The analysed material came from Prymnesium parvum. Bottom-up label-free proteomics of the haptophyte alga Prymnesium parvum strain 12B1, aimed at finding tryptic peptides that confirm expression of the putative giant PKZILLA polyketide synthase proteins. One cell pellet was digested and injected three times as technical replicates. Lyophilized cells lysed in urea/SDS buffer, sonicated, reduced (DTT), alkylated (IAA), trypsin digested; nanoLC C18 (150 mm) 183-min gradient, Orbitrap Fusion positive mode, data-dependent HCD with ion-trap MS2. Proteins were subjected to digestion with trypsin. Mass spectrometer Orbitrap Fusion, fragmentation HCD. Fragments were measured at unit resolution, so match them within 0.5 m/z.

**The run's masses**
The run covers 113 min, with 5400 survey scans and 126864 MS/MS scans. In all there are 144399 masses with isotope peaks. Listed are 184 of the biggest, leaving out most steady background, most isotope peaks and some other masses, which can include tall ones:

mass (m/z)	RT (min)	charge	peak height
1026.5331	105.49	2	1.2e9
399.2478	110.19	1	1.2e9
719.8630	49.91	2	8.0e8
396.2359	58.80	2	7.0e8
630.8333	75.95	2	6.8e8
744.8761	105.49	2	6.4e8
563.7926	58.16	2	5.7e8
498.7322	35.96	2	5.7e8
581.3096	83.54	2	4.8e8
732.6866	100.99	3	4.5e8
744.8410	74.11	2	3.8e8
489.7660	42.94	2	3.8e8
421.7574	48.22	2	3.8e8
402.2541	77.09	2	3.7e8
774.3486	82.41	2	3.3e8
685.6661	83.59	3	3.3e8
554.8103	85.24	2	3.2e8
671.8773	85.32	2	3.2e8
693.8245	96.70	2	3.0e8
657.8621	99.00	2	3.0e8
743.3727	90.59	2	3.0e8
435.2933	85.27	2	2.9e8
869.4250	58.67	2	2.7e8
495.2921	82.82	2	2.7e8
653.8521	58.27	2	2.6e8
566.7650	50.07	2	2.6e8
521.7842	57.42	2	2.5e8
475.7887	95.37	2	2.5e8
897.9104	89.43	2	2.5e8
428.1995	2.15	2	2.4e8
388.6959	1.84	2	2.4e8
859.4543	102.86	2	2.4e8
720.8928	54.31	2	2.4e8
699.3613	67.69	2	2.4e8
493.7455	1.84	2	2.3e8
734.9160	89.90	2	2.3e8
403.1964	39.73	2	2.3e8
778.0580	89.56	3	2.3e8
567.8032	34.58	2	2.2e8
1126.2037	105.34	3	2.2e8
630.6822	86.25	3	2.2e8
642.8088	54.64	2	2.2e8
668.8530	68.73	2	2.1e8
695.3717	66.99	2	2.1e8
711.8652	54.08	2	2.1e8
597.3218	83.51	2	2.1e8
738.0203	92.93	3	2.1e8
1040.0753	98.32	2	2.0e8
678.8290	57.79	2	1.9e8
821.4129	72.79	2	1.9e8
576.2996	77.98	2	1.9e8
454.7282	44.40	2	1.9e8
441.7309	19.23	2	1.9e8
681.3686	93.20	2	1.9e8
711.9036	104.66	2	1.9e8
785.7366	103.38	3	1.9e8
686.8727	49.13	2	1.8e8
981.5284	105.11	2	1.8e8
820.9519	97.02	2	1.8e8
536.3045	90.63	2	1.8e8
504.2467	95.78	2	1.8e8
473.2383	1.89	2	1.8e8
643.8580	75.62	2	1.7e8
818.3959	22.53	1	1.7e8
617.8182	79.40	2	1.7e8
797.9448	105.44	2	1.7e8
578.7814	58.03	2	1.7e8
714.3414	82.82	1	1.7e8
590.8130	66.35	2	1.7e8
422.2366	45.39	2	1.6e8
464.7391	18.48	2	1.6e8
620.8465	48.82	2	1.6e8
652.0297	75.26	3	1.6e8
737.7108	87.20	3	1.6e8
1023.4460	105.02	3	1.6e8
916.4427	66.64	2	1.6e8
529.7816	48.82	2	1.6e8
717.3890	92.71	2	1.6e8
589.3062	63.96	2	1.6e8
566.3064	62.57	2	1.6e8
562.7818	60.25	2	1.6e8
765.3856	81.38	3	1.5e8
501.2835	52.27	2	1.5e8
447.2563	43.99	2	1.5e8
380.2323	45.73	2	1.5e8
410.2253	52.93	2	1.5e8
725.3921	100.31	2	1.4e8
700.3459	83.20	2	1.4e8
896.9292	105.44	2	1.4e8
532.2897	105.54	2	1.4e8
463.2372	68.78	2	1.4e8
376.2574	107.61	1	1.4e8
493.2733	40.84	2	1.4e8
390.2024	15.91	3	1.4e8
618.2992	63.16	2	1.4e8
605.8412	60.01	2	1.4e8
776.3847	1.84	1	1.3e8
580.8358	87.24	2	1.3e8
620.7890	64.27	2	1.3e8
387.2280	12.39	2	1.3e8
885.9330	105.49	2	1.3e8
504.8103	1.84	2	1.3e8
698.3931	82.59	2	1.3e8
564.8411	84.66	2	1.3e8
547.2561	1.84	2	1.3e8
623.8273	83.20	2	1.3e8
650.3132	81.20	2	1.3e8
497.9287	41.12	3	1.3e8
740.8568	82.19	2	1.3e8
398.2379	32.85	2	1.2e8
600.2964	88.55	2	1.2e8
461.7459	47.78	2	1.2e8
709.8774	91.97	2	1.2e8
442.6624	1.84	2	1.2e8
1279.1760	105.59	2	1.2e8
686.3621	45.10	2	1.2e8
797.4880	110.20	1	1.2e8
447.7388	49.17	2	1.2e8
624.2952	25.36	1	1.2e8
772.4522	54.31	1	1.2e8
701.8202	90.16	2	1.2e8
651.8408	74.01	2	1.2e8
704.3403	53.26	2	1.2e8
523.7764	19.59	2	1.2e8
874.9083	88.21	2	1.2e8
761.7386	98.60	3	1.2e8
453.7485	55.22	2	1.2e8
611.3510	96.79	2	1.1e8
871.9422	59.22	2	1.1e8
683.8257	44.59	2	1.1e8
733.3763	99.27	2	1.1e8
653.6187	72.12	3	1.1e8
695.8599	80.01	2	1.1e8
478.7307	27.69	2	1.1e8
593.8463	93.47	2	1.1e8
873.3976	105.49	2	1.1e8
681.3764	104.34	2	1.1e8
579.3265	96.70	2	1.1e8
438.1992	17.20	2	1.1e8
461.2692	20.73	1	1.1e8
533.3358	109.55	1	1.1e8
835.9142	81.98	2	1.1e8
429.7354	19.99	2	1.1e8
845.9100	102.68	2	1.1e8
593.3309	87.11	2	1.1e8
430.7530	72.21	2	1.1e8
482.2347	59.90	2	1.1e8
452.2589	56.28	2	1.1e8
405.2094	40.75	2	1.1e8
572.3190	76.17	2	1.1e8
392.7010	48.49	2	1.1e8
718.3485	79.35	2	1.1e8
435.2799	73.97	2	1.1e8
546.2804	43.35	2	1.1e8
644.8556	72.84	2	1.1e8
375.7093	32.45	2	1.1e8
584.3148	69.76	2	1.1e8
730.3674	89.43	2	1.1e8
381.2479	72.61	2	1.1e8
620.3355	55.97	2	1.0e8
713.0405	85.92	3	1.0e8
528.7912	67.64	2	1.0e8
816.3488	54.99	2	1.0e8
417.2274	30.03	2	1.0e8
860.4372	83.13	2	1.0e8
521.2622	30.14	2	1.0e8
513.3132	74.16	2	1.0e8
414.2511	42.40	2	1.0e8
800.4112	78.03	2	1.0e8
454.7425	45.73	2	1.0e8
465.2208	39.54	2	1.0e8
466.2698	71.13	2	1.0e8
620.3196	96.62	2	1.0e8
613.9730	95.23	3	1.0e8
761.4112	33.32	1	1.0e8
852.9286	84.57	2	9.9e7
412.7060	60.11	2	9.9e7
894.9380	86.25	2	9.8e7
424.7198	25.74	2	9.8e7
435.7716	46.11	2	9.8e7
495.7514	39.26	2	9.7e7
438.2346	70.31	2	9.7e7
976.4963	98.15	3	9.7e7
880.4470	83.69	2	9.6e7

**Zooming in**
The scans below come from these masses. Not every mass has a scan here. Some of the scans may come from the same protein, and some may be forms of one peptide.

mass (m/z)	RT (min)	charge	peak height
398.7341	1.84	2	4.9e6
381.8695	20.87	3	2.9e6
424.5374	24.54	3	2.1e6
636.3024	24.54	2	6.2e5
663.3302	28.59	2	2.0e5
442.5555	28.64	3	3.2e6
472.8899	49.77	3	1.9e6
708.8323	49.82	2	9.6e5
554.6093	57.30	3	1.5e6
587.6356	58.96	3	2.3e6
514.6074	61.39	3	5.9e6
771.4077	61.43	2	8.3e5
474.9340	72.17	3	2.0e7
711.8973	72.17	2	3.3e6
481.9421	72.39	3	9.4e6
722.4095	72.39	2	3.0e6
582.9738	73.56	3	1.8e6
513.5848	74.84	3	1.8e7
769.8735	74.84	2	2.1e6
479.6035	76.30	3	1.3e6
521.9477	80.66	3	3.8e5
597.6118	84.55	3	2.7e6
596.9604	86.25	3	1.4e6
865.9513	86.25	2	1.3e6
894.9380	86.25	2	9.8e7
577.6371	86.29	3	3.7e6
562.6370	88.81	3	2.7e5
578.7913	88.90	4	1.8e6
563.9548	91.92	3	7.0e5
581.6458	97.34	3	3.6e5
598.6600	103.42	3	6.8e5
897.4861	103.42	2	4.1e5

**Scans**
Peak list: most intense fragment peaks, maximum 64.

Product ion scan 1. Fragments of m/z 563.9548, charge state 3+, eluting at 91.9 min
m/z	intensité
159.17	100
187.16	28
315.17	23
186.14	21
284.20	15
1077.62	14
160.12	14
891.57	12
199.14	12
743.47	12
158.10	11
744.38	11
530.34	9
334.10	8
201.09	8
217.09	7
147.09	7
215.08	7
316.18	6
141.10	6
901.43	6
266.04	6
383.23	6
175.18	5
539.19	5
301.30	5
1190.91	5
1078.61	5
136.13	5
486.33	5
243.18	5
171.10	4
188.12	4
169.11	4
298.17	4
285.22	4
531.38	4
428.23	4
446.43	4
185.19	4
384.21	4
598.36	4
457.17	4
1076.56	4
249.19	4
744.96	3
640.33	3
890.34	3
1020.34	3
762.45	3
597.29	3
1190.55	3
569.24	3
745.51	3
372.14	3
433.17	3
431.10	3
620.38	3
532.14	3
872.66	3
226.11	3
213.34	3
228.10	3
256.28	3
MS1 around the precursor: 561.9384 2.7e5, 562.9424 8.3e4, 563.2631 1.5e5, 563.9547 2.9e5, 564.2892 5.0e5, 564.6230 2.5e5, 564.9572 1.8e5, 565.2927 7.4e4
Peak annotations: 147.09 y1 | 159.17 a2 | 169.11 b2-H2O | 187.16 b2 | 284.20 y2 | 301.30 b3 | 315.17 y5++ | 383.23 y3 | 530.34 y4 | 597.29 b6-NH3 | 743.47 y7 | 1076.56 y10
Rank 1: SVNAELGEFGGVFVHK
Assignment confidence: confident, 99%
Next best: -
Source protein: Uncharacterized protein (AB1Y20_017967, A0AB34JM48)

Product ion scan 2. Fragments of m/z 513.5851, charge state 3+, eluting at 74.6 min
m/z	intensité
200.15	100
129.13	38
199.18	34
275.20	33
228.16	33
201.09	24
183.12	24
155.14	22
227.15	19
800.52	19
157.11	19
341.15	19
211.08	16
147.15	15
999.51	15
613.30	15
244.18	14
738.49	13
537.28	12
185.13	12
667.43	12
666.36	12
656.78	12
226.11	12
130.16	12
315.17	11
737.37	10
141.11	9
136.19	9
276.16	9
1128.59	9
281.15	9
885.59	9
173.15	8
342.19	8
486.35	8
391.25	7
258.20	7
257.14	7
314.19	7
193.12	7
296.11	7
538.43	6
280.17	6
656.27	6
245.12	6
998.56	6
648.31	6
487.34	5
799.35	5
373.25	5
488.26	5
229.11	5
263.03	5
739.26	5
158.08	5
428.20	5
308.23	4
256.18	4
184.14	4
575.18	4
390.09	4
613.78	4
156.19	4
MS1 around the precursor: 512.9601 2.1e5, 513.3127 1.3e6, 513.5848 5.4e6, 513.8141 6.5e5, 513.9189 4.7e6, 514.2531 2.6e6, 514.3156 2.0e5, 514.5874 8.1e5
Peak annotations: 129.13 y1-H2O | 147.15 y1 | 200.15 a2 | 211.08 b2-NH3 | 228.16 b2 | 257.14 y2-H2O | 258.20 y2-NH3 | 275.20 y2 | 315.17 b3 | 373.25 y3-NH3 | 428.20 b8-H2O++ | 537.28 y4 | 575.18 b10++ | 613.30 y10++ | 648.31 y5-H2O | 656.78 y11++ | 666.36 y5 | 737.37 y6 | 998.56 y8
Rank 1: NLSPENFAEFDKK
Assignment confidence: confident, 99%
Next best: -
Source protein: Thioredoxin domain-containing protein (AB1Y20_000819, A0AB34K6I6)

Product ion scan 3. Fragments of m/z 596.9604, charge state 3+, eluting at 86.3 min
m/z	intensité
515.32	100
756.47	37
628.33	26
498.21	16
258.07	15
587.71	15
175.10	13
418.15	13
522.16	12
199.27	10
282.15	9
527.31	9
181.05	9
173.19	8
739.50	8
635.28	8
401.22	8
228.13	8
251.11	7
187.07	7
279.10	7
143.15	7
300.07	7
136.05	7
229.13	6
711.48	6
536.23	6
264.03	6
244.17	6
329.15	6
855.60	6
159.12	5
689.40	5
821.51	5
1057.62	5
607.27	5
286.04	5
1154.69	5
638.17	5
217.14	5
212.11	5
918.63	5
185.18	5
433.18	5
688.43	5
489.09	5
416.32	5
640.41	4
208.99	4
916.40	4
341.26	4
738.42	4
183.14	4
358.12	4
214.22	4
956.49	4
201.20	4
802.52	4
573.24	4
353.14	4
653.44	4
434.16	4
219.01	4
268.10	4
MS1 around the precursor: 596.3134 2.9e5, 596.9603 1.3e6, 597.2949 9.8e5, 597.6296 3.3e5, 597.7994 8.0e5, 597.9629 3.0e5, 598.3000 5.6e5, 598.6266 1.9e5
Peak annotations: 136.05 imm Y | 173.19 b2 | 175.10 y1 | 181.05 y3++ | 258.07 a3 or y5++ | 418.15 y4 | 498.21 y5-NH3 | 515.32 y5 | 536.23 a5 | 607.27 a6 | 628.33 y6 | 635.28 b6 | 738.42 y7-H2O | 756.47 y7 | 855.60 y8 | 916.40 b9-H2O | 956.49 y9 | 1057.62 y10 | 1154.69 y11
Rank 1: DGIDYAPTTVQLPGGER
Assignment confidence: confident, 99%
Next best: -
Source protein: Uncharacterized protein (AB1Y20_017967, A0AB34JM48)

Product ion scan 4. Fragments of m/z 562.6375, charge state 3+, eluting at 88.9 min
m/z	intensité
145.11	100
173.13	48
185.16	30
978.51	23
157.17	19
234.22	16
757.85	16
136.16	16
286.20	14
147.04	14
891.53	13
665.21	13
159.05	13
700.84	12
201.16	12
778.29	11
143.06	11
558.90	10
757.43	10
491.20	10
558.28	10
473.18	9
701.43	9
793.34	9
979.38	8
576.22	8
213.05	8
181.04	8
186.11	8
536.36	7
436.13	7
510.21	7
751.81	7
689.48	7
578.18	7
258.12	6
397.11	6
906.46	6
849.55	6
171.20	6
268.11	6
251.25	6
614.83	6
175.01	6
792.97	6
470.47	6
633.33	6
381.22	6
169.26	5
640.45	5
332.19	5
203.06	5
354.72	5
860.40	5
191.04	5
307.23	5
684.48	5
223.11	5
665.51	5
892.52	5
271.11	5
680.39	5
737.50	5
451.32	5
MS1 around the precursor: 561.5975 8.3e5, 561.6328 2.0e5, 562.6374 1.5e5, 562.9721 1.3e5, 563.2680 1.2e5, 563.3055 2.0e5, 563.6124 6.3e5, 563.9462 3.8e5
Peak annotations: 145.11 a2 | 147.04 y1 | 173.13 b2 | 234.22 y2 | 258.12 a3 | 268.11 b3-H2O | 286.20 b3 | 354.72 b7++ | 473.18 y4-H2O | 491.20 y4 | 558.28 y10++ | 578.18 y5 | 614.83 y11++ | 665.21 y6 | 700.84 y13++ | 757.85 y14++ | 778.29 y7 | 793.34 y15++ | 891.53 y8 | 892.52 y8 13C | 978.51 y9 | 979.38 y9 13C
Rank 1: TALATLHSLLSSQESK
Assignment confidence: confident, 99%
Next best: -
Source protein: U-box domain-containing protein (AB1Y20_009390, A0AB34K1B0)

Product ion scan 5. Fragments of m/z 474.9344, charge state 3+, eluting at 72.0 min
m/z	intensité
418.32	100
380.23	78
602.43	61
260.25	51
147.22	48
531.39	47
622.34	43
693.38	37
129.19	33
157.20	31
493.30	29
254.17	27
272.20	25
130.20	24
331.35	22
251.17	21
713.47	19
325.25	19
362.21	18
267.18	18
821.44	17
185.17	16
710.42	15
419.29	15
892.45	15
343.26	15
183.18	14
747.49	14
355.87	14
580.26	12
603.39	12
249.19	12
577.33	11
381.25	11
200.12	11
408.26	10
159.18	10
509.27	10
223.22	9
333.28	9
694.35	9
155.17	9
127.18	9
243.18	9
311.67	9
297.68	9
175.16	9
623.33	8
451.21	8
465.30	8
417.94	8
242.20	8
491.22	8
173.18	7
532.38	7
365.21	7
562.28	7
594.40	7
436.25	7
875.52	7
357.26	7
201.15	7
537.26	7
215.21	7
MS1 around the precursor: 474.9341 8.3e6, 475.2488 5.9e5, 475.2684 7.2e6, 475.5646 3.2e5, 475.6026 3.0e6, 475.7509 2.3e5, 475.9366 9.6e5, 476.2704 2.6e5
Peak annotations: 129.19 y1-H2O | 147.22 y1 | 215.21 a2 | 242.20 y2-H2O | 243.18 b2 | 260.25 y2 | 311.67 b5++ | 331.35 y3 | 362.21 b3-H2O | 380.23 b3 | 381.25 b3 13C | 418.32 y4 | 419.29 y4 13C | 465.30 a4 | 493.30 b4 | 531.39 y5 | 532.38 y5 13C | 594.40 a5 | 602.43 y6 | 603.39 y6 13C | 622.34 b5 | 623.33 b5 13C | 693.38 b6 | 694.35 b6 13C | 713.47 y7-NH3 | 821.44 b7 | 875.52 b8-NH3 | 892.45 b8
Rank 1: LEHLEAQAISALK
Assignment confidence: confident, 99%
Next best: -
Source protein: Thioredoxin domain-containing protein (AB1Y20_000819, A0AB34K6I6)

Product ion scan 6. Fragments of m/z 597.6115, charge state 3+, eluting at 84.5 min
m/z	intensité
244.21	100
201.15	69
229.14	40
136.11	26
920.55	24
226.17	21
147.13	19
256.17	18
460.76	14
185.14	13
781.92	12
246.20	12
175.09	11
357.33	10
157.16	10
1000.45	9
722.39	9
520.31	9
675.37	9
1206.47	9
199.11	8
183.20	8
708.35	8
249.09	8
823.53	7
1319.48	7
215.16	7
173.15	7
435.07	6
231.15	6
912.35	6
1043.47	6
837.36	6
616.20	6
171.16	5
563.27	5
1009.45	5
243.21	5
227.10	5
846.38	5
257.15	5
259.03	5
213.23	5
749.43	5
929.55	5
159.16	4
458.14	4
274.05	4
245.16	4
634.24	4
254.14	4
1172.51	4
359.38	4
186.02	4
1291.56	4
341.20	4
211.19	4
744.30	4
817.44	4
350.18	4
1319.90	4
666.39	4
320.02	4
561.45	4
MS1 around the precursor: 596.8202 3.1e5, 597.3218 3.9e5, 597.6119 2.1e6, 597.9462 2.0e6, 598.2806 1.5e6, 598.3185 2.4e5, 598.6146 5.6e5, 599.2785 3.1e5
Peak annotations: 136.11 imm Y | 147.13 y1 | 201.15 a2 | 211.19 b2-H2O | 226.17 y2-H2O | 229.14 b2 | 244.21 y2 | 357.33 y3 | 520.31 y4 | 708.35 y12++ | 781.92 y13++ | 837.36 y14-H2O++ | 846.38 y14++ | 929.55 y7 | 1000.45 y8
Rank 1: VEFGDDKADYMYLPK
Assignment confidence: confident, 99%
Next best: -
Source protein: CSC1/OSCA1-like cytosolic domain-containing protein (AB1Y20_010460, A0AB34IPL9)

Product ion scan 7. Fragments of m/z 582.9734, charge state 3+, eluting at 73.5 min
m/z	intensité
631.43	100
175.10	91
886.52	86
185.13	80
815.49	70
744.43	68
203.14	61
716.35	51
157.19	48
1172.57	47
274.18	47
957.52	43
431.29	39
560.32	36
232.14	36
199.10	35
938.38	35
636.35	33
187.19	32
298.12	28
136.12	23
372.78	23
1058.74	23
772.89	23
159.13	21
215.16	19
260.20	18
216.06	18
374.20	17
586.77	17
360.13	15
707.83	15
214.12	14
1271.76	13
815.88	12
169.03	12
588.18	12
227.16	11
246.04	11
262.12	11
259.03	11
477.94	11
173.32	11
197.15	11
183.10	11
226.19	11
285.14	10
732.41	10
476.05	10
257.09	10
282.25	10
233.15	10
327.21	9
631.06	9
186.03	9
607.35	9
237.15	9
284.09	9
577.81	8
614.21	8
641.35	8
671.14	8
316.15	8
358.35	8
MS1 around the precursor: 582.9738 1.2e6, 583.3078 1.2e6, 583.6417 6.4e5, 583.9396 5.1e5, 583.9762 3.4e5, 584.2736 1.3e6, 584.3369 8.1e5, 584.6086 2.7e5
Peak annotations: 157.19 y1-H2O | 175.10 y1 | 185.13 b2-H2O | 203.14 b2 | 285.14 y2-H2O | 298.12 b3-H2O | 316.15 b3 or y6++ | 360.13 y3 | 372.78 y7++ | 431.29 y4 | 477.94 y14+++ | 560.32 y5 | 586.77 y12++ | 631.43 y6 | 636.35 y13++ | 716.35 y14++ | 744.43 y7 | 772.89 y15++ | 815.49 y8 | 886.52 y9 | 957.52 y10 | 1058.74 y11 | 1172.57 y12 | 1271.76 y13
Rank 1: TTLC(cam)VNTAAALAEAGKR
Assignment confidence: confident, 99%
Next best: -
Source protein: AAA domain-containing protein (AB1Y20_020639, A0AB34JVR8)

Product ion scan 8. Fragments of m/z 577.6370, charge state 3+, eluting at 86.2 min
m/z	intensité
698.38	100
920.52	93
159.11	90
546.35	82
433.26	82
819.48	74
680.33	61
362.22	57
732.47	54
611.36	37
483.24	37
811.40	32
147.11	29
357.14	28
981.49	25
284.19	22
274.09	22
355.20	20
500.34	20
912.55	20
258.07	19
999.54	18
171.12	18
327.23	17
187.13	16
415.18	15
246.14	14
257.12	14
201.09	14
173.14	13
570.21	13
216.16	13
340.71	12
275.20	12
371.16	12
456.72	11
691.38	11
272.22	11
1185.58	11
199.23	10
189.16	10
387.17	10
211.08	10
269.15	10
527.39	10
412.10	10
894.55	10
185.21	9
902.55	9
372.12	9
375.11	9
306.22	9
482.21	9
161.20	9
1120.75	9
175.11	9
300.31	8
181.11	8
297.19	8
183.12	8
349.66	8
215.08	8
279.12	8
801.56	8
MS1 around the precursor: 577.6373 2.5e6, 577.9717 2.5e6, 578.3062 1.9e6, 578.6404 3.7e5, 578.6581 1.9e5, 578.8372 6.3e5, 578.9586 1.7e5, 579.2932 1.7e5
Peak annotations: 147.11 y1 | 159.11 imm W | 269.15 a3 | 275.20 y2 | 279.12 b3-H2O | 297.19 b3 | 306.22 b6++ | 349.66 b7++ | 362.22 y3 | 412.10 b4 | 433.26 y4 | 456.72 b9++ | 483.24 b5 | 500.34 b10++ | 546.35 y5 | 611.36 b6 | 680.33 b7-H2O | 698.38 b7 | 732.47 y6 | 801.56 y7-H2O | 811.40 b8 | 819.48 y7 | 902.55 y8-H2O | 912.55 b9 | 920.52 y8 | 981.49 b10-H2O | 999.54 b10 | 1120.75 y10 | 1185.58 b11
Rank 1: KPADAQSLTSWLASQK
Assignment confidence: confident, 99%
Next best: -
Source protein: AAA domain-containing protein (AB1Y20_020639, A0AB34JVR8)

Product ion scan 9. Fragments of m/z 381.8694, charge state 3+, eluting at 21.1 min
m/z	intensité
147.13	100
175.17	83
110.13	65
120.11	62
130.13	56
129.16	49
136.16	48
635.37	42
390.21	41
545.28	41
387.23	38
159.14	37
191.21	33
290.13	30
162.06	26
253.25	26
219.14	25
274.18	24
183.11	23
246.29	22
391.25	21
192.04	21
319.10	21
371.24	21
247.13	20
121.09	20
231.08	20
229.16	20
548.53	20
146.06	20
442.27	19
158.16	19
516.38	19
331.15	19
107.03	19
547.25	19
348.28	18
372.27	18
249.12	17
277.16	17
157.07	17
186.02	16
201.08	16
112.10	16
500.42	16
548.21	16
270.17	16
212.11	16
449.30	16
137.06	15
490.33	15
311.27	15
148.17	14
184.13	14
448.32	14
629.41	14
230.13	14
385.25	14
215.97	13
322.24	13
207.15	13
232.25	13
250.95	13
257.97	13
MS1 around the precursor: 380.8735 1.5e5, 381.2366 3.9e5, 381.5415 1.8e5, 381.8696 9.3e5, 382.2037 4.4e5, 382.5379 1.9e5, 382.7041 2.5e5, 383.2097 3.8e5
Peak annotations: none
Rank 1: not identified

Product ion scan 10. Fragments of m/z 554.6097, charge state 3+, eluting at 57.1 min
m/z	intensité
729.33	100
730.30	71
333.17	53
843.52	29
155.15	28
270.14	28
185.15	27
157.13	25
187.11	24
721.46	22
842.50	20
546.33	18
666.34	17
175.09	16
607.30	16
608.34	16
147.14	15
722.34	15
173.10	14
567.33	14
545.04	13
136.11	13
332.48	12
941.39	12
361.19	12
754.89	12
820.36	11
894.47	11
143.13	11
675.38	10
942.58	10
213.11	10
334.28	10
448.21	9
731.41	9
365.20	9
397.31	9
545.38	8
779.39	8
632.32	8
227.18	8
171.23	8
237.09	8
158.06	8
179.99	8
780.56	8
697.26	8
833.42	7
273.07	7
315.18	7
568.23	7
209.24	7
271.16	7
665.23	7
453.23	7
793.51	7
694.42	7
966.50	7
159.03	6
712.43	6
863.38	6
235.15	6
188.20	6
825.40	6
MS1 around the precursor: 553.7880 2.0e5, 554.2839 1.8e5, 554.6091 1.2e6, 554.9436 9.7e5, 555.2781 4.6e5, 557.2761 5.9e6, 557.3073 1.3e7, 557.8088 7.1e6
Peak annotations: 155.15 b2 | 157.13 y1-H2O | 175.09 y1 | 270.14 b3 | 273.07 y5++ | 315.18 y3-H2O | 333.17 y3 | 361.19 b8++ | 365.20 y7++ | 448.21 y4 | 453.23 b6-H2O | 545.04 y5 | 632.32 y6 | 665.23 b14++ | 721.46 b8 | 729.33 y7 | 820.36 b9 | 825.40 y8-NH3 | 842.50 y8 | 941.39 y9
Rank 1: GPDGSGIHVIPSPDGTR
Assignment confidence: confident, 99%
Next best: -
Source protein: asparagine synthase (glutamine-hydrolyzing) (AB1Y20_021799, A0AB34JMG7)

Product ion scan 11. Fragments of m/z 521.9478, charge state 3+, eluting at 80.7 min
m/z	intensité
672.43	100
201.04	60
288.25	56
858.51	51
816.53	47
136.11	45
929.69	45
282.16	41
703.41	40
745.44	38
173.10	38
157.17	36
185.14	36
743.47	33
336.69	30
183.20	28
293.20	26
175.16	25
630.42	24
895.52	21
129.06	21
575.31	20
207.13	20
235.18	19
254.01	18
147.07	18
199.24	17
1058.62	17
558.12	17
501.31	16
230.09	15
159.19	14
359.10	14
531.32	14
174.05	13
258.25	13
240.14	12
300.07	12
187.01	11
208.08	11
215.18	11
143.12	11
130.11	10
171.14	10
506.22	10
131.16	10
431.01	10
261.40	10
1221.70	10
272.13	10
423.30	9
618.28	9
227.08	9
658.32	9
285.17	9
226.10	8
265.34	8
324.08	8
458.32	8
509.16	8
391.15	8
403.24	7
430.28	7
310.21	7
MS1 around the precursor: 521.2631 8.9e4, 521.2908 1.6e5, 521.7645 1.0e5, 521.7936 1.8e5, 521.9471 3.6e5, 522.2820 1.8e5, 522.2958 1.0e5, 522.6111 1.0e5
Peak annotations: 136.11 imm Y | 157.17 y1-H2O | 173.10 a2 | 175.16 y1 | 183.20 b2-H2O | 201.04 b2 | 272.13 b3 | 288.25 y2 | 324.08 y5++ | 403.24 y3 | 506.22 b5 | 531.32 y4 | 703.41 y6 | 816.53 y7 | 929.69 y8 | 1058.62 y9 | 1221.70 y10
Rank 1: ISAAYEILGDKDLR
Assignment confidence: confident, 99%
Next best: -
Source protein: J domain-containing protein (AB1Y20_007407, A0AB34IV75)

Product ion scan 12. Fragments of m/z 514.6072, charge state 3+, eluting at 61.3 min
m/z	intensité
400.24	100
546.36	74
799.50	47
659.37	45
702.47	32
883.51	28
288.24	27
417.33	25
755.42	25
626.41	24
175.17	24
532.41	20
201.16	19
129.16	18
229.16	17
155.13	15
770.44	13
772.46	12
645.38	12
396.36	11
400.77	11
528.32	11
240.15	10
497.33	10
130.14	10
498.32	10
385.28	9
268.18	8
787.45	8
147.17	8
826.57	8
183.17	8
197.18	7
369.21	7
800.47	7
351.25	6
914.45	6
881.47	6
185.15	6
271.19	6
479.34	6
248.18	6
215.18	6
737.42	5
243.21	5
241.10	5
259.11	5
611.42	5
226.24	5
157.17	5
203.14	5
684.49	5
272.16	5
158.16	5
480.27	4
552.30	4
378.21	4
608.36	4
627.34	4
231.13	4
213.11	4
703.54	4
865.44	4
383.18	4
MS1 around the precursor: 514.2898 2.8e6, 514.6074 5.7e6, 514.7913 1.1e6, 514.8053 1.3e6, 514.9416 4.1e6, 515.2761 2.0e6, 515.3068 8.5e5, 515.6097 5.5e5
Peak annotations: 157.17 y1-H2O | 175.17 y1 | 226.24 b2 | 271.19 y2-NH3 | 288.24 y2 | 385.28 y6-H2O++ | 396.36 b4 | 400.24 y3-NH3 | 417.33 y3 | 479.34 b5-H2O | 497.33 b5 | 528.32 y4-H2O | 546.36 y4 | 608.36 b6-H2O | 626.41 b6 | 627.34 b6 13C | 659.37 y5 | 684.49 b12++ | 737.42 b7-H2O | 755.42 b7 | 770.44 y6-NH3 | 787.45 y6 | 865.44 b8-H2O | 883.51 b8
Rank 1: KPGLTEEQIEEIR
Assignment confidence: confident, 99%
Next best: -
Source protein: EF-hand domain-containing protein (AB1Y20_020399, A0AB34JUZ8)

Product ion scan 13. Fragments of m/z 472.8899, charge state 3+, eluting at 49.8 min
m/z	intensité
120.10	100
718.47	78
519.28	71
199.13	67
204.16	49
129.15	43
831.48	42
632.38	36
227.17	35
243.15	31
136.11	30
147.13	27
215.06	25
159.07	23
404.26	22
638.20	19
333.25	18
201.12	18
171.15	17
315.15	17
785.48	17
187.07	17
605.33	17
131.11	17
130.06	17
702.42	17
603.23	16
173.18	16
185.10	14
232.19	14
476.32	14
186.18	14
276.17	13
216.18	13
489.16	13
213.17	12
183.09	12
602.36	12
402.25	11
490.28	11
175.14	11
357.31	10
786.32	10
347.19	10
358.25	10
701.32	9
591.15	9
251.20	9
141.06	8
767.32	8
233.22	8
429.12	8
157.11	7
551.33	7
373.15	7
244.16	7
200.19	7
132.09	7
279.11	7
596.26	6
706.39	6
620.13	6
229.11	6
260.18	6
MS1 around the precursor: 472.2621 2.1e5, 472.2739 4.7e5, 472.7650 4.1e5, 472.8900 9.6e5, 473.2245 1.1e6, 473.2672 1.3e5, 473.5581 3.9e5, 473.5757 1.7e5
Peak annotations: 120.10 imm F | 129.15 y1-H2O | 136.11 imm Y | 147.13 y1 | 199.13 b2-NH3 | 204.16 y2 | 260.18 y5++ | 276.17 b5++ | 333.25 y3 | 404.26 y4 | 519.28 y5 | 551.33 b5 | 632.38 y6 | 767.32 b7-H2O | 785.48 b7 | 786.32 b7 13C
Rank 1: SKYDGSFIDAEGK
Assignment confidence: confident, 99%
Next best: -
Source protein: Glutamate synthase (AB1Y20_009797, A0AB34K6B4)

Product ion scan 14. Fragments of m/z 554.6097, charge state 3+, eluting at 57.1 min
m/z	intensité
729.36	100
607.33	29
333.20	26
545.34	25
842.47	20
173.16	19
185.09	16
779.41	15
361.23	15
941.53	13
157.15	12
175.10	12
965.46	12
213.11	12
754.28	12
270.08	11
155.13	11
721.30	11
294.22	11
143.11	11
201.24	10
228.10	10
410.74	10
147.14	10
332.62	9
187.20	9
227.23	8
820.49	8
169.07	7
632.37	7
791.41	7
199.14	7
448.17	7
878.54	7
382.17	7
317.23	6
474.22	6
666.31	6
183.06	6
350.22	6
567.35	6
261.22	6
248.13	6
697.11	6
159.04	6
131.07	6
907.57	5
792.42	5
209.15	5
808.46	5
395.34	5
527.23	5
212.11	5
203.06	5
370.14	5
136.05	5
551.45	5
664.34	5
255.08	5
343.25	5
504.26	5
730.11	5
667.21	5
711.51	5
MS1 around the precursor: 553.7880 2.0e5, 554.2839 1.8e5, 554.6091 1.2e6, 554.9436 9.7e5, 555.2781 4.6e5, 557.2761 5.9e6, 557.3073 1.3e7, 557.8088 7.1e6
Same precursor as scan 10 and at about the same time. Recurring here: scan 10's y1, y3, y4, y5, y6, y7, y8 and y9.
Peak annotations: 155.13 b2 | 157.15 y1-H2O | 175.10 y1 | 270.08 b3 | 333.20 y3 | 361.23 b8++ | 410.74 b9++ | 448.17 y4 | 527.23 y5-H2O | 545.34 y5 | 632.37 y6 | 697.11 y14++ | 721.30 b8 | 729.36 y7 | 754.28 y15++ | 820.49 b9 | 842.47 y8 | 941.53 y9
Rank 1: GPDGSGIHVIPSPDGTR
Assignment confidence: confident, 99%
Next best: -
Source protein: asparagine synthase (glutamine-hydrolyzing) (AB1Y20_021799, A0AB34JMG7)

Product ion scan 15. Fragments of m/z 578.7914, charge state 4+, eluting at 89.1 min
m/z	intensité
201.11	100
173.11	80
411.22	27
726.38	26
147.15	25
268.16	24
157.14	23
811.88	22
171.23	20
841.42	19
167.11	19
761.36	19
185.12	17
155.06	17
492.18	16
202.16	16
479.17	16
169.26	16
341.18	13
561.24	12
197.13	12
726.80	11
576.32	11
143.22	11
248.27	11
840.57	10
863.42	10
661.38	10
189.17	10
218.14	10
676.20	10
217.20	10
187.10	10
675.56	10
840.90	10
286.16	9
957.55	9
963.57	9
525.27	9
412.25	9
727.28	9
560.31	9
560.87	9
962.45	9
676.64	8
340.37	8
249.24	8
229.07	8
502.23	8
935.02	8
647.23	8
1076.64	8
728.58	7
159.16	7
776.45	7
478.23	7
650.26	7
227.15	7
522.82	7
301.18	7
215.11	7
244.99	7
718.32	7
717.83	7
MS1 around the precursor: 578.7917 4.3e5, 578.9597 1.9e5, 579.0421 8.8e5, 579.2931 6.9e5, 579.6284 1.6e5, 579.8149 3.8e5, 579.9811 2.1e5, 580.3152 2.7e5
Peak annotations: 147.15 y1 | 173.11 a2 | 201.11 b2 | 248.27 y2 | 411.22 y3 | 412.25 y3 13C | 560.87 y14+++ | 661.38 y5 | 676.20 b12++ | 718.32 y12-H2O++ | 776.45 y6 | 840.57 y14++ | 841.42 b8-H2O | 863.42 y7 | 962.45 y8
Rank 1: AEFPSTPELHQLVSDHIYTK
Assignment confidence: confident, 99%
Next best: -
Source protein: AAA domain-containing protein (AB1Y20_020639, A0AB34JVR8)

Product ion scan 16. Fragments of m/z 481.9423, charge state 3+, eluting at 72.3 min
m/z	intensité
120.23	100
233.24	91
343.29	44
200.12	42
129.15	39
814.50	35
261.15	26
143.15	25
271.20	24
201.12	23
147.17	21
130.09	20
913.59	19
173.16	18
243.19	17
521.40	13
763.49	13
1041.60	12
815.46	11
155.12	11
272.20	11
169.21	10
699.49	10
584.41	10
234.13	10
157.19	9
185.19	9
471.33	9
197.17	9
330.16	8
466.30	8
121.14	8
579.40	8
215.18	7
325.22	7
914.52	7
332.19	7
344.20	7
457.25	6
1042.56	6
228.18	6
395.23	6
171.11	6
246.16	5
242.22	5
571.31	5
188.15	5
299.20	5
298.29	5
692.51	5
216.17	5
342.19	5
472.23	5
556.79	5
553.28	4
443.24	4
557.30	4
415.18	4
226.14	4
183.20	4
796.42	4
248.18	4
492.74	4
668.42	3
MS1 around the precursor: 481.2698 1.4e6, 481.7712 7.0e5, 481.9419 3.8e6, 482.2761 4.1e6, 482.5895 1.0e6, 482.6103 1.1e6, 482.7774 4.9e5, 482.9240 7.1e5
Peak annotations: 120.23 imm F | 129.15 y1-H2O | 147.17 y1 | 228.18 y2-H2O | 233.24 a2 | 243.19 b2-H2O | 246.16 y2 | 261.15 b2 | 325.22 y3-H2O | 332.19 b3 | 343.29 y3 | 457.25 y8++ | 471.33 y4 | 492.74 y9++ | 521.40 y10++ | 556.79 y11++ | 584.41 y5 | 699.49 y6 | 814.50 y7 | 815.46 y7 13C | 913.59 y8 | 914.52 y8 13C | 1041.60 y10 | 1042.56 y10 13C
Rank 1: FLAAGAVDDLKPVK
Assignment confidence: confident, 99%
Next best: -
Source protein: asparagine synthase (glutamine-hydrolyzing) (AB1Y20_021799, A0AB34JMG7)

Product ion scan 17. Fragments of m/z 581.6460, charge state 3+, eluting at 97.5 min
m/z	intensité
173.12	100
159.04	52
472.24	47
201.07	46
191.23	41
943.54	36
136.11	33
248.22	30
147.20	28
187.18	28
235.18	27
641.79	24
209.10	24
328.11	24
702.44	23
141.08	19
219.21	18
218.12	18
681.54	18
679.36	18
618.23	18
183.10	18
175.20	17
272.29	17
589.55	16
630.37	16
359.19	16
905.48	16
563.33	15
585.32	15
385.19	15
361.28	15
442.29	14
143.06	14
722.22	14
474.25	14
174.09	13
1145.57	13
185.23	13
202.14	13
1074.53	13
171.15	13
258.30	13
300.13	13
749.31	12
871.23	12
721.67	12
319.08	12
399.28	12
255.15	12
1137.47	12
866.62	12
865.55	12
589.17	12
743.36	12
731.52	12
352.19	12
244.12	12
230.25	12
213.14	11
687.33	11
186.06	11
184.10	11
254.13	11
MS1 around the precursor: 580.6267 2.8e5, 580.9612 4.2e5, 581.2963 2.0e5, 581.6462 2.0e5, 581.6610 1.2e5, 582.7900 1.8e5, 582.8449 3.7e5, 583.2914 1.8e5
Peak annotations: 136.11 imm Y | 147.20 y1 | 173.12 a2 | 201.07 b2 | 248.22 y2 | 361.28 y3 | 474.25 y4 | 702.44 y6
Rank 1: SLYPHASDVALDLLTK
Assignment confidence: confident, 99%
Next best: -
Source protein: Mitogen-activated protein kinase (AB1Y20_018500, A0AB34JPF2)

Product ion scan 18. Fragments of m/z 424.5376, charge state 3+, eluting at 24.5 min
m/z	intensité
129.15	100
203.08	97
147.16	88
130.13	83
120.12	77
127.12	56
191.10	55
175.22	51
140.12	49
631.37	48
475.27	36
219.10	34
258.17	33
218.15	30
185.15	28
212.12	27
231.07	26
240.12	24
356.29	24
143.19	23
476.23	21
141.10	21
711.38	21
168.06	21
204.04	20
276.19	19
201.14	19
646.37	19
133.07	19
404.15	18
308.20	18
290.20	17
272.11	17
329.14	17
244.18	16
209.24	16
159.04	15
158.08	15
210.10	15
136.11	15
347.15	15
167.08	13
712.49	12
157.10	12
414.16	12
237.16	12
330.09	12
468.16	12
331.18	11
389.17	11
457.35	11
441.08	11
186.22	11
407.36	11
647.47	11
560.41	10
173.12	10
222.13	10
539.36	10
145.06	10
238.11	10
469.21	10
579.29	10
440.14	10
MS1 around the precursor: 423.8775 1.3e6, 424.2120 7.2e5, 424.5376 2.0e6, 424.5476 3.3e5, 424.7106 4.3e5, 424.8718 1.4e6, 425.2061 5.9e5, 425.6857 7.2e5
Peak annotations: 129.15 y1-H2O | 147.16 y1 | 203.08 a2 | 231.07 b2 | 276.19 y2 | 347.15 y3 | 356.29 y7++ | 404.15 y4 | 475.27 y5 | 711.38 y7 | 712.49 y7 13C
Rank 1: TEC(cam)GIHVAGAEK
Assignment confidence: confident, 99%
Next best: -
Source protein: Thioredoxin domain-containing protein (AB1Y20_000819, A0AB34K6I6)

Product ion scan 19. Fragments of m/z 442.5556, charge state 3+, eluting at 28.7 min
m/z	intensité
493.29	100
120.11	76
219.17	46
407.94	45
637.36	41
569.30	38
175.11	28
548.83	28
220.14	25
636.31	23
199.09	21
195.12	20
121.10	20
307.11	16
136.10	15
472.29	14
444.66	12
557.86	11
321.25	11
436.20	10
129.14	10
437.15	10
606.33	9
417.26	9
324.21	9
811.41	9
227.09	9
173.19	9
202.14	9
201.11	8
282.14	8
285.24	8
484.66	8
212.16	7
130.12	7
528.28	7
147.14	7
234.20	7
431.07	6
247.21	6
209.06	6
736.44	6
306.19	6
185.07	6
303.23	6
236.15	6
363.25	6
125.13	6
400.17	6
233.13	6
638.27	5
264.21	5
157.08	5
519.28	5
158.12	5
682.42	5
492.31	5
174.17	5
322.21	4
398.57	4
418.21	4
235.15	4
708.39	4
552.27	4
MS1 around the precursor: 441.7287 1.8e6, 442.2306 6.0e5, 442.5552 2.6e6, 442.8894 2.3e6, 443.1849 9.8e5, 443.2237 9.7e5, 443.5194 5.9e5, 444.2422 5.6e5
Peak annotations: 136.10 imm Y | 157.08 y1-H2O | 175.11 y1 | 195.12 b2-NH3 | 212.16 b2 | 285.24 y5++ | 324.21 b3-NH3 | 363.25 y6++ | 444.66 y7++ | 472.29 y4 | 493.29 y8++ | 548.83 y9-H2O++ | 557.86 y9++ | 569.30 y5 | 606.33 y10++
Rank 1: NPEPYRPPAER
Assignment confidence: confident, 99%
Next best: -
Source protein: Glutamate synthase (AB1Y20_009797, A0AB34K6B4)

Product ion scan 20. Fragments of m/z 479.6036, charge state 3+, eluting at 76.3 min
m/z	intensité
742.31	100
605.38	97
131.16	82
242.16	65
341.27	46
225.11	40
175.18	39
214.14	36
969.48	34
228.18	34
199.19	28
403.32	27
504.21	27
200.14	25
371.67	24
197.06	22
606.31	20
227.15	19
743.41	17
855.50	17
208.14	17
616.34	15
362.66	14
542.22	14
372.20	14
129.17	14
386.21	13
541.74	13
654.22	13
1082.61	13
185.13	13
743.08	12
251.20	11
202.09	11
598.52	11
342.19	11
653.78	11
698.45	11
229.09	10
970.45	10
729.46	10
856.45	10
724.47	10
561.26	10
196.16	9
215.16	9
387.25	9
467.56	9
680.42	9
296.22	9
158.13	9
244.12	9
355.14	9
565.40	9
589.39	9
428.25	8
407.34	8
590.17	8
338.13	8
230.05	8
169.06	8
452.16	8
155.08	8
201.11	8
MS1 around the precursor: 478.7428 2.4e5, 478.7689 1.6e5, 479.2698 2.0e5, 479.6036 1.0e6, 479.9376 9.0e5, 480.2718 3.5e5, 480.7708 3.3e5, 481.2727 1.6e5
Peak annotations: 158.13 y1-NH3 | 175.18 y1 | 202.09 y3++ | 214.14 a2 | 225.11 b2-NH3 | 242.16 b2 | 338.13 b3-NH3 | 371.67 y6++ | 386.21 y3-NH3 | 403.32 y3 | 428.25 y7++ | 467.56 b8++ | 504.21 y4 | 541.74 y9++ | 565.40 b5-NH3 | 598.52 y10++ | 605.38 y5 | 606.31 y5 13C | 742.31 y6 | 855.50 y7 | 856.45 y7 13C | 969.48 y8 | 970.45 y8 13C | 1082.61 y9
Rank 1: LQILNIHTTPMR
Assignment confidence: confident, 99%
Next best: -
Source protein: Vesicle-fusing ATPase (AB1Y20_018305, A0AB34JP80)

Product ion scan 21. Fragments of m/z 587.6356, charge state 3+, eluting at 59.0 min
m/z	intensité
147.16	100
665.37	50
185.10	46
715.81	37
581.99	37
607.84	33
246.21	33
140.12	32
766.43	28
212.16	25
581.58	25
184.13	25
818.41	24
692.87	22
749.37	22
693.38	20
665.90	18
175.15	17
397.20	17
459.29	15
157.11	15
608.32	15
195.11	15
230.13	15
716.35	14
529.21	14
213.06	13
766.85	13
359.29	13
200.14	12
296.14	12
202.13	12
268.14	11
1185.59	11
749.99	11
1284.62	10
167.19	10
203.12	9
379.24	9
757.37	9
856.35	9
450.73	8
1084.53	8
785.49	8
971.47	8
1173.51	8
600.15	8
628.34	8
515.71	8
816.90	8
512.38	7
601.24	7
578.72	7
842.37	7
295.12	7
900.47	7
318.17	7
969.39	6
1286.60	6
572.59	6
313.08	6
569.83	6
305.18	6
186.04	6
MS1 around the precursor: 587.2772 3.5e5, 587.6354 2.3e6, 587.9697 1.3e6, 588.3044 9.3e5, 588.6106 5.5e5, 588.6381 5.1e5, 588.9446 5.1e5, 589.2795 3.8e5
Peak annotations: 147.16 y1 | 202.13 a2 | 212.16 b2-H2O | 230.13 b2 | 246.21 y2 | 313.08 b3-H2O | 359.29 y3 | 515.71 y8++ | 529.21 b5-H2O | 572.59 y9++ | 581.99 prec-H2O+++ | 607.84 y10++ | 628.34 b11-H2O++ | 665.37 y11++ | 692.87 b12-H2O++ | 715.81 y12++ | 749.37 b13-H2O++ | 757.37 y13-H2O++ | 766.43 y13++ | 816.90 y14++ | 842.37 b8-H2O
Rank 1: QTTTDAIERQEELVK
Assignment confidence: confident, 99%
Next best: -
Source protein: CSC1/OSCA1-like cytosolic domain-containing protein (AB1Y20_010460, A0AB34IPL9)

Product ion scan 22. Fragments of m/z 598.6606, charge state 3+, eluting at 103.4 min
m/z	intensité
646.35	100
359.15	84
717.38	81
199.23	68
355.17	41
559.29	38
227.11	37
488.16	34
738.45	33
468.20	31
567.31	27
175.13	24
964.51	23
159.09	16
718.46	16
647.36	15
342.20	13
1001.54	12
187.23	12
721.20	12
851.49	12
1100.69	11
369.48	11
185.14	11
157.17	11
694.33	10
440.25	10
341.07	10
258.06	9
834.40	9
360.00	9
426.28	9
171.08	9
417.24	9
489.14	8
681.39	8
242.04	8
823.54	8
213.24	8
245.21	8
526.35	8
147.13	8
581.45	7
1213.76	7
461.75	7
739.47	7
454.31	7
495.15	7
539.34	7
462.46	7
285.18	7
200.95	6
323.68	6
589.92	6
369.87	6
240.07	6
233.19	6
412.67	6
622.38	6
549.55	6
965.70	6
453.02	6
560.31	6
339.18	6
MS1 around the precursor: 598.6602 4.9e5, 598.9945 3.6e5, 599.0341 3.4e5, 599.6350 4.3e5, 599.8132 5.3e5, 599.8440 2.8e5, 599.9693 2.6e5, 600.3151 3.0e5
Peak annotations: 157.17 y1-H2O | 175.13 y1 | 199.23 a2 | 227.11 b2 | 323.68 y6++ | 342.20 y3-NH3 | 359.15 y3 | 360.00 y3 13C | 454.31 b8++ | 488.16 y4 | 489.14 y4 13C | 539.34 b10++ | 559.29 y5 | 560.31 y5 13C | 581.45 b5 | 646.35 y6 | 647.36 y6 13C | 694.33 b6 | 717.38 y7 | 964.51 b9 | 965.70 b9 13C | 1001.54 y10 | 1100.69 y11 | 1213.76 y12
Rank 1: LLPEQIVNGLASAEPSR
Assignment confidence: confident, 99%
Next best: -
Source protein: LAA1-like C-terminal TPR repeats domain-containing protein (AB1Y20_022238, A0AB34JHT4)

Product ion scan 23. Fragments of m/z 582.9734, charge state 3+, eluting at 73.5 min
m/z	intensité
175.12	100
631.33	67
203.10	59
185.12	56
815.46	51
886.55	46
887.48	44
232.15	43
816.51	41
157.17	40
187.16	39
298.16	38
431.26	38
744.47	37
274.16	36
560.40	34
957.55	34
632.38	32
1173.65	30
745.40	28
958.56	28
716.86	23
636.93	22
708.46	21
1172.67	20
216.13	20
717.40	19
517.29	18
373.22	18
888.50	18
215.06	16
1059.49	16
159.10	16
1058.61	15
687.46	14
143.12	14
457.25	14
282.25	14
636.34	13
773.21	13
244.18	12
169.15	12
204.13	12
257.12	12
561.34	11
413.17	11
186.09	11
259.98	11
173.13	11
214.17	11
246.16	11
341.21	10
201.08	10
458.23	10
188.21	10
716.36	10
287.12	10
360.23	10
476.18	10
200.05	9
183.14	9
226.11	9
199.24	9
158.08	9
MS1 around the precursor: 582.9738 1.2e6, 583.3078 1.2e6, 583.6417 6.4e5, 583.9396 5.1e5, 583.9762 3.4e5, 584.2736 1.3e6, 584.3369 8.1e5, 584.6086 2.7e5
Same precursor as scan 7 and at about the same time. Shared peaks include that scan's y6, y7, y8, y9, y10, y11, y12 and y13++.
Peak annotations: 157.17 y1-H2O | 175.12 y1 | 185.12 b2-H2O | 203.10 b2 | 216.13 y4++ | 298.16 b3-H2O | 360.23 y3 | 431.26 y4 | 476.18 b4 | 560.40 y5 | 561.34 y5 13C | 631.33 y6 | 632.38 y6 13C | 636.34 y13++ | 716.86 y14++ | 744.47 y7 | 815.46 y8 | 886.55 y9 | 957.55 y10 | 1058.61 y11 | 1172.67 y12
Rank 1: TTLC(cam)VNTAAALAEAGKR
Assignment confidence: confident, 99%
Next best: -
Source protein: AAA domain-containing protein (AB1Y20_020639, A0AB34JVR8)

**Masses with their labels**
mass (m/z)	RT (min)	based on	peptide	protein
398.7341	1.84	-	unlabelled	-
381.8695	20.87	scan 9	unlabelled	-
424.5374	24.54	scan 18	TEC(cam)GIHVAGAEK	Thioredoxin domain-containing protein (A0AB34K6I6)
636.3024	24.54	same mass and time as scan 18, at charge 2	TEC(cam)GIHVAGAEK	Thioredoxin domain-containing protein (A0AB34K6I6)
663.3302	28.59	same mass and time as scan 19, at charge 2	NPEPYRPPAER	Glutamate synthase (A0AB34K6B4)
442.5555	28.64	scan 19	NPEPYRPPAER	Glutamate synthase (A0AB34K6B4)
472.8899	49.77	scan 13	SKYDGSFIDAEGK	Glutamate synthase (A0AB34K6B4)
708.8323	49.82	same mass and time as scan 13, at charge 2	SKYDGSFIDAEGK	Glutamate synthase (A0AB34K6B4)
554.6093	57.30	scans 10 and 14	GPDGSGIHVIPSPDGTR	asparagine synthase (glutamine-hydrolyzing) (A0AB34JMG7)
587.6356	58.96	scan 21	QTTTDAIERQEELVK	CSC1/OSCA1-like cytosolic domain-containing protein (A0AB34IPL9)
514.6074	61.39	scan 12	KPGLTEEQIEEIR	EF-hand domain-containing protein (A0AB34JUZ8)
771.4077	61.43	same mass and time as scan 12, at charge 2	KPGLTEEQIEEIR	EF-hand domain-containing protein (A0AB34JUZ8)
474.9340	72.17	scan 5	LEHLEAQAISALK	Thioredoxin domain-containing protein (A0AB34K6I6)
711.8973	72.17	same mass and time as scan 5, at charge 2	LEHLEAQAISALK	Thioredoxin domain-containing protein (A0AB34K6I6)
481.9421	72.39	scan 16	FLAAGAVDDLKPVK	asparagine synthase (glutamine-hydrolyzing) (A0AB34JMG7)
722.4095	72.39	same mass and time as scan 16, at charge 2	FLAAGAVDDLKPVK	asparagine synthase (glutamine-hydrolyzing) (A0AB34JMG7)
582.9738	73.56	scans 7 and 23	TTLC(cam)VNTAAALAEAGKR	AAA domain-containing protein (A0AB34JVR8)
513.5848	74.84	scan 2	NLSPENFAEFDKK	Thioredoxin domain-containing protein (A0AB34K6I6)
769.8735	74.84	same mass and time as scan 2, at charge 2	NLSPENFAEFDKK	Thioredoxin domain-containing protein (A0AB34K6I6)
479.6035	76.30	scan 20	LQILNIHTTPMR	Vesicle-fusing ATPase (A0AB34JP80)
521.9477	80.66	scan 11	ISAAYEILGDKDLR	J domain-containing protein (A0AB34IV75)
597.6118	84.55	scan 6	VEFGDDKADYMYLPK	CSC1/OSCA1-like cytosolic domain-containing protein (A0AB34IPL9)
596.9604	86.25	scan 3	DGIDYAPTTVQLPGGER	Uncharacterized protein (A0AB34JM48)
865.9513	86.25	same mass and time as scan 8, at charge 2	KPADAQSLTSWLASQK	AAA domain-containing protein (A0AB34JVR8)
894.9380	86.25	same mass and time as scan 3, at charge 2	DGIDYAPTTVQLPGGER	Uncharacterized protein (A0AB34JM48)
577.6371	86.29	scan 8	KPADAQSLTSWLASQK	AAA domain-containing protein (A0AB34JVR8)
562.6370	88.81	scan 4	TALATLHSLLSSQESK	U-box domain-containing protein (A0AB34K1B0)
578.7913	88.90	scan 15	AEFPSTPELHQLVSDHIYTK	AAA domain-containing protein (A0AB34JVR8)
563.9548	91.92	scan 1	SVNAELGEFGGVFVHK	Uncharacterized protein (A0AB34JM48)
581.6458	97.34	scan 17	SLYPHASDVALDLLTK	Mitogen-activated protein kinase (A0AB34JPF2)
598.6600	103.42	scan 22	LLPEQIVNGLASAEPSR	LAA1-like C-terminal TPR repeats domain-containing protein (A0AB34JHT4)
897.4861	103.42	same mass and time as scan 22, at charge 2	LLPEQIVNGLASAEPSR	LAA1-like C-terminal TPR repeats domain-containing protein (A0AB34JHT4)

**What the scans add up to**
- Scans 1 and 3: 2 peptides of Uncharacterized protein (AB1Y20_017967, A0AB34JM48). These scans cover residues 162-178 and 269-284 of its 312 residues.
- Scans 2, 5 and 18: 3 peptides of Thioredoxin domain-containing protein (AB1Y20_000819, A0AB34K6I6). These scans cover residues 57-69, 148-160 and 319-330 of its 448 residues.
- Scans 6 and 21: 2 peptides of CSC1/OSCA1-like cytosolic domain-containing protein (AB1Y20_010460, A0AB34IPL9). These scans cover residues 250-264 and 812-826 of its 855 residues.
- Scans 7, 8, 15 and 23: 3 peptides of AAA domain-containing protein (AB1Y20_020639, A0AB34JVR8). These scans cover residues 37-52, 69-85 and 479-498 of its 511 residues.
- Scans 10, 14 and 16: 2 peptides of asparagine synthase (glutamine-hydrolyzing) (AB1Y20_021799, A0AB34JMG7). These scans cover residues 70-86 and 299-312 of its 610 residues.
- Scans 13 and 19: 2 peptides of Glutamate synthase (AB1Y20_009797, A0AB34K6B4). These scans cover residues 43-53 and 312-324 of its 520 residues.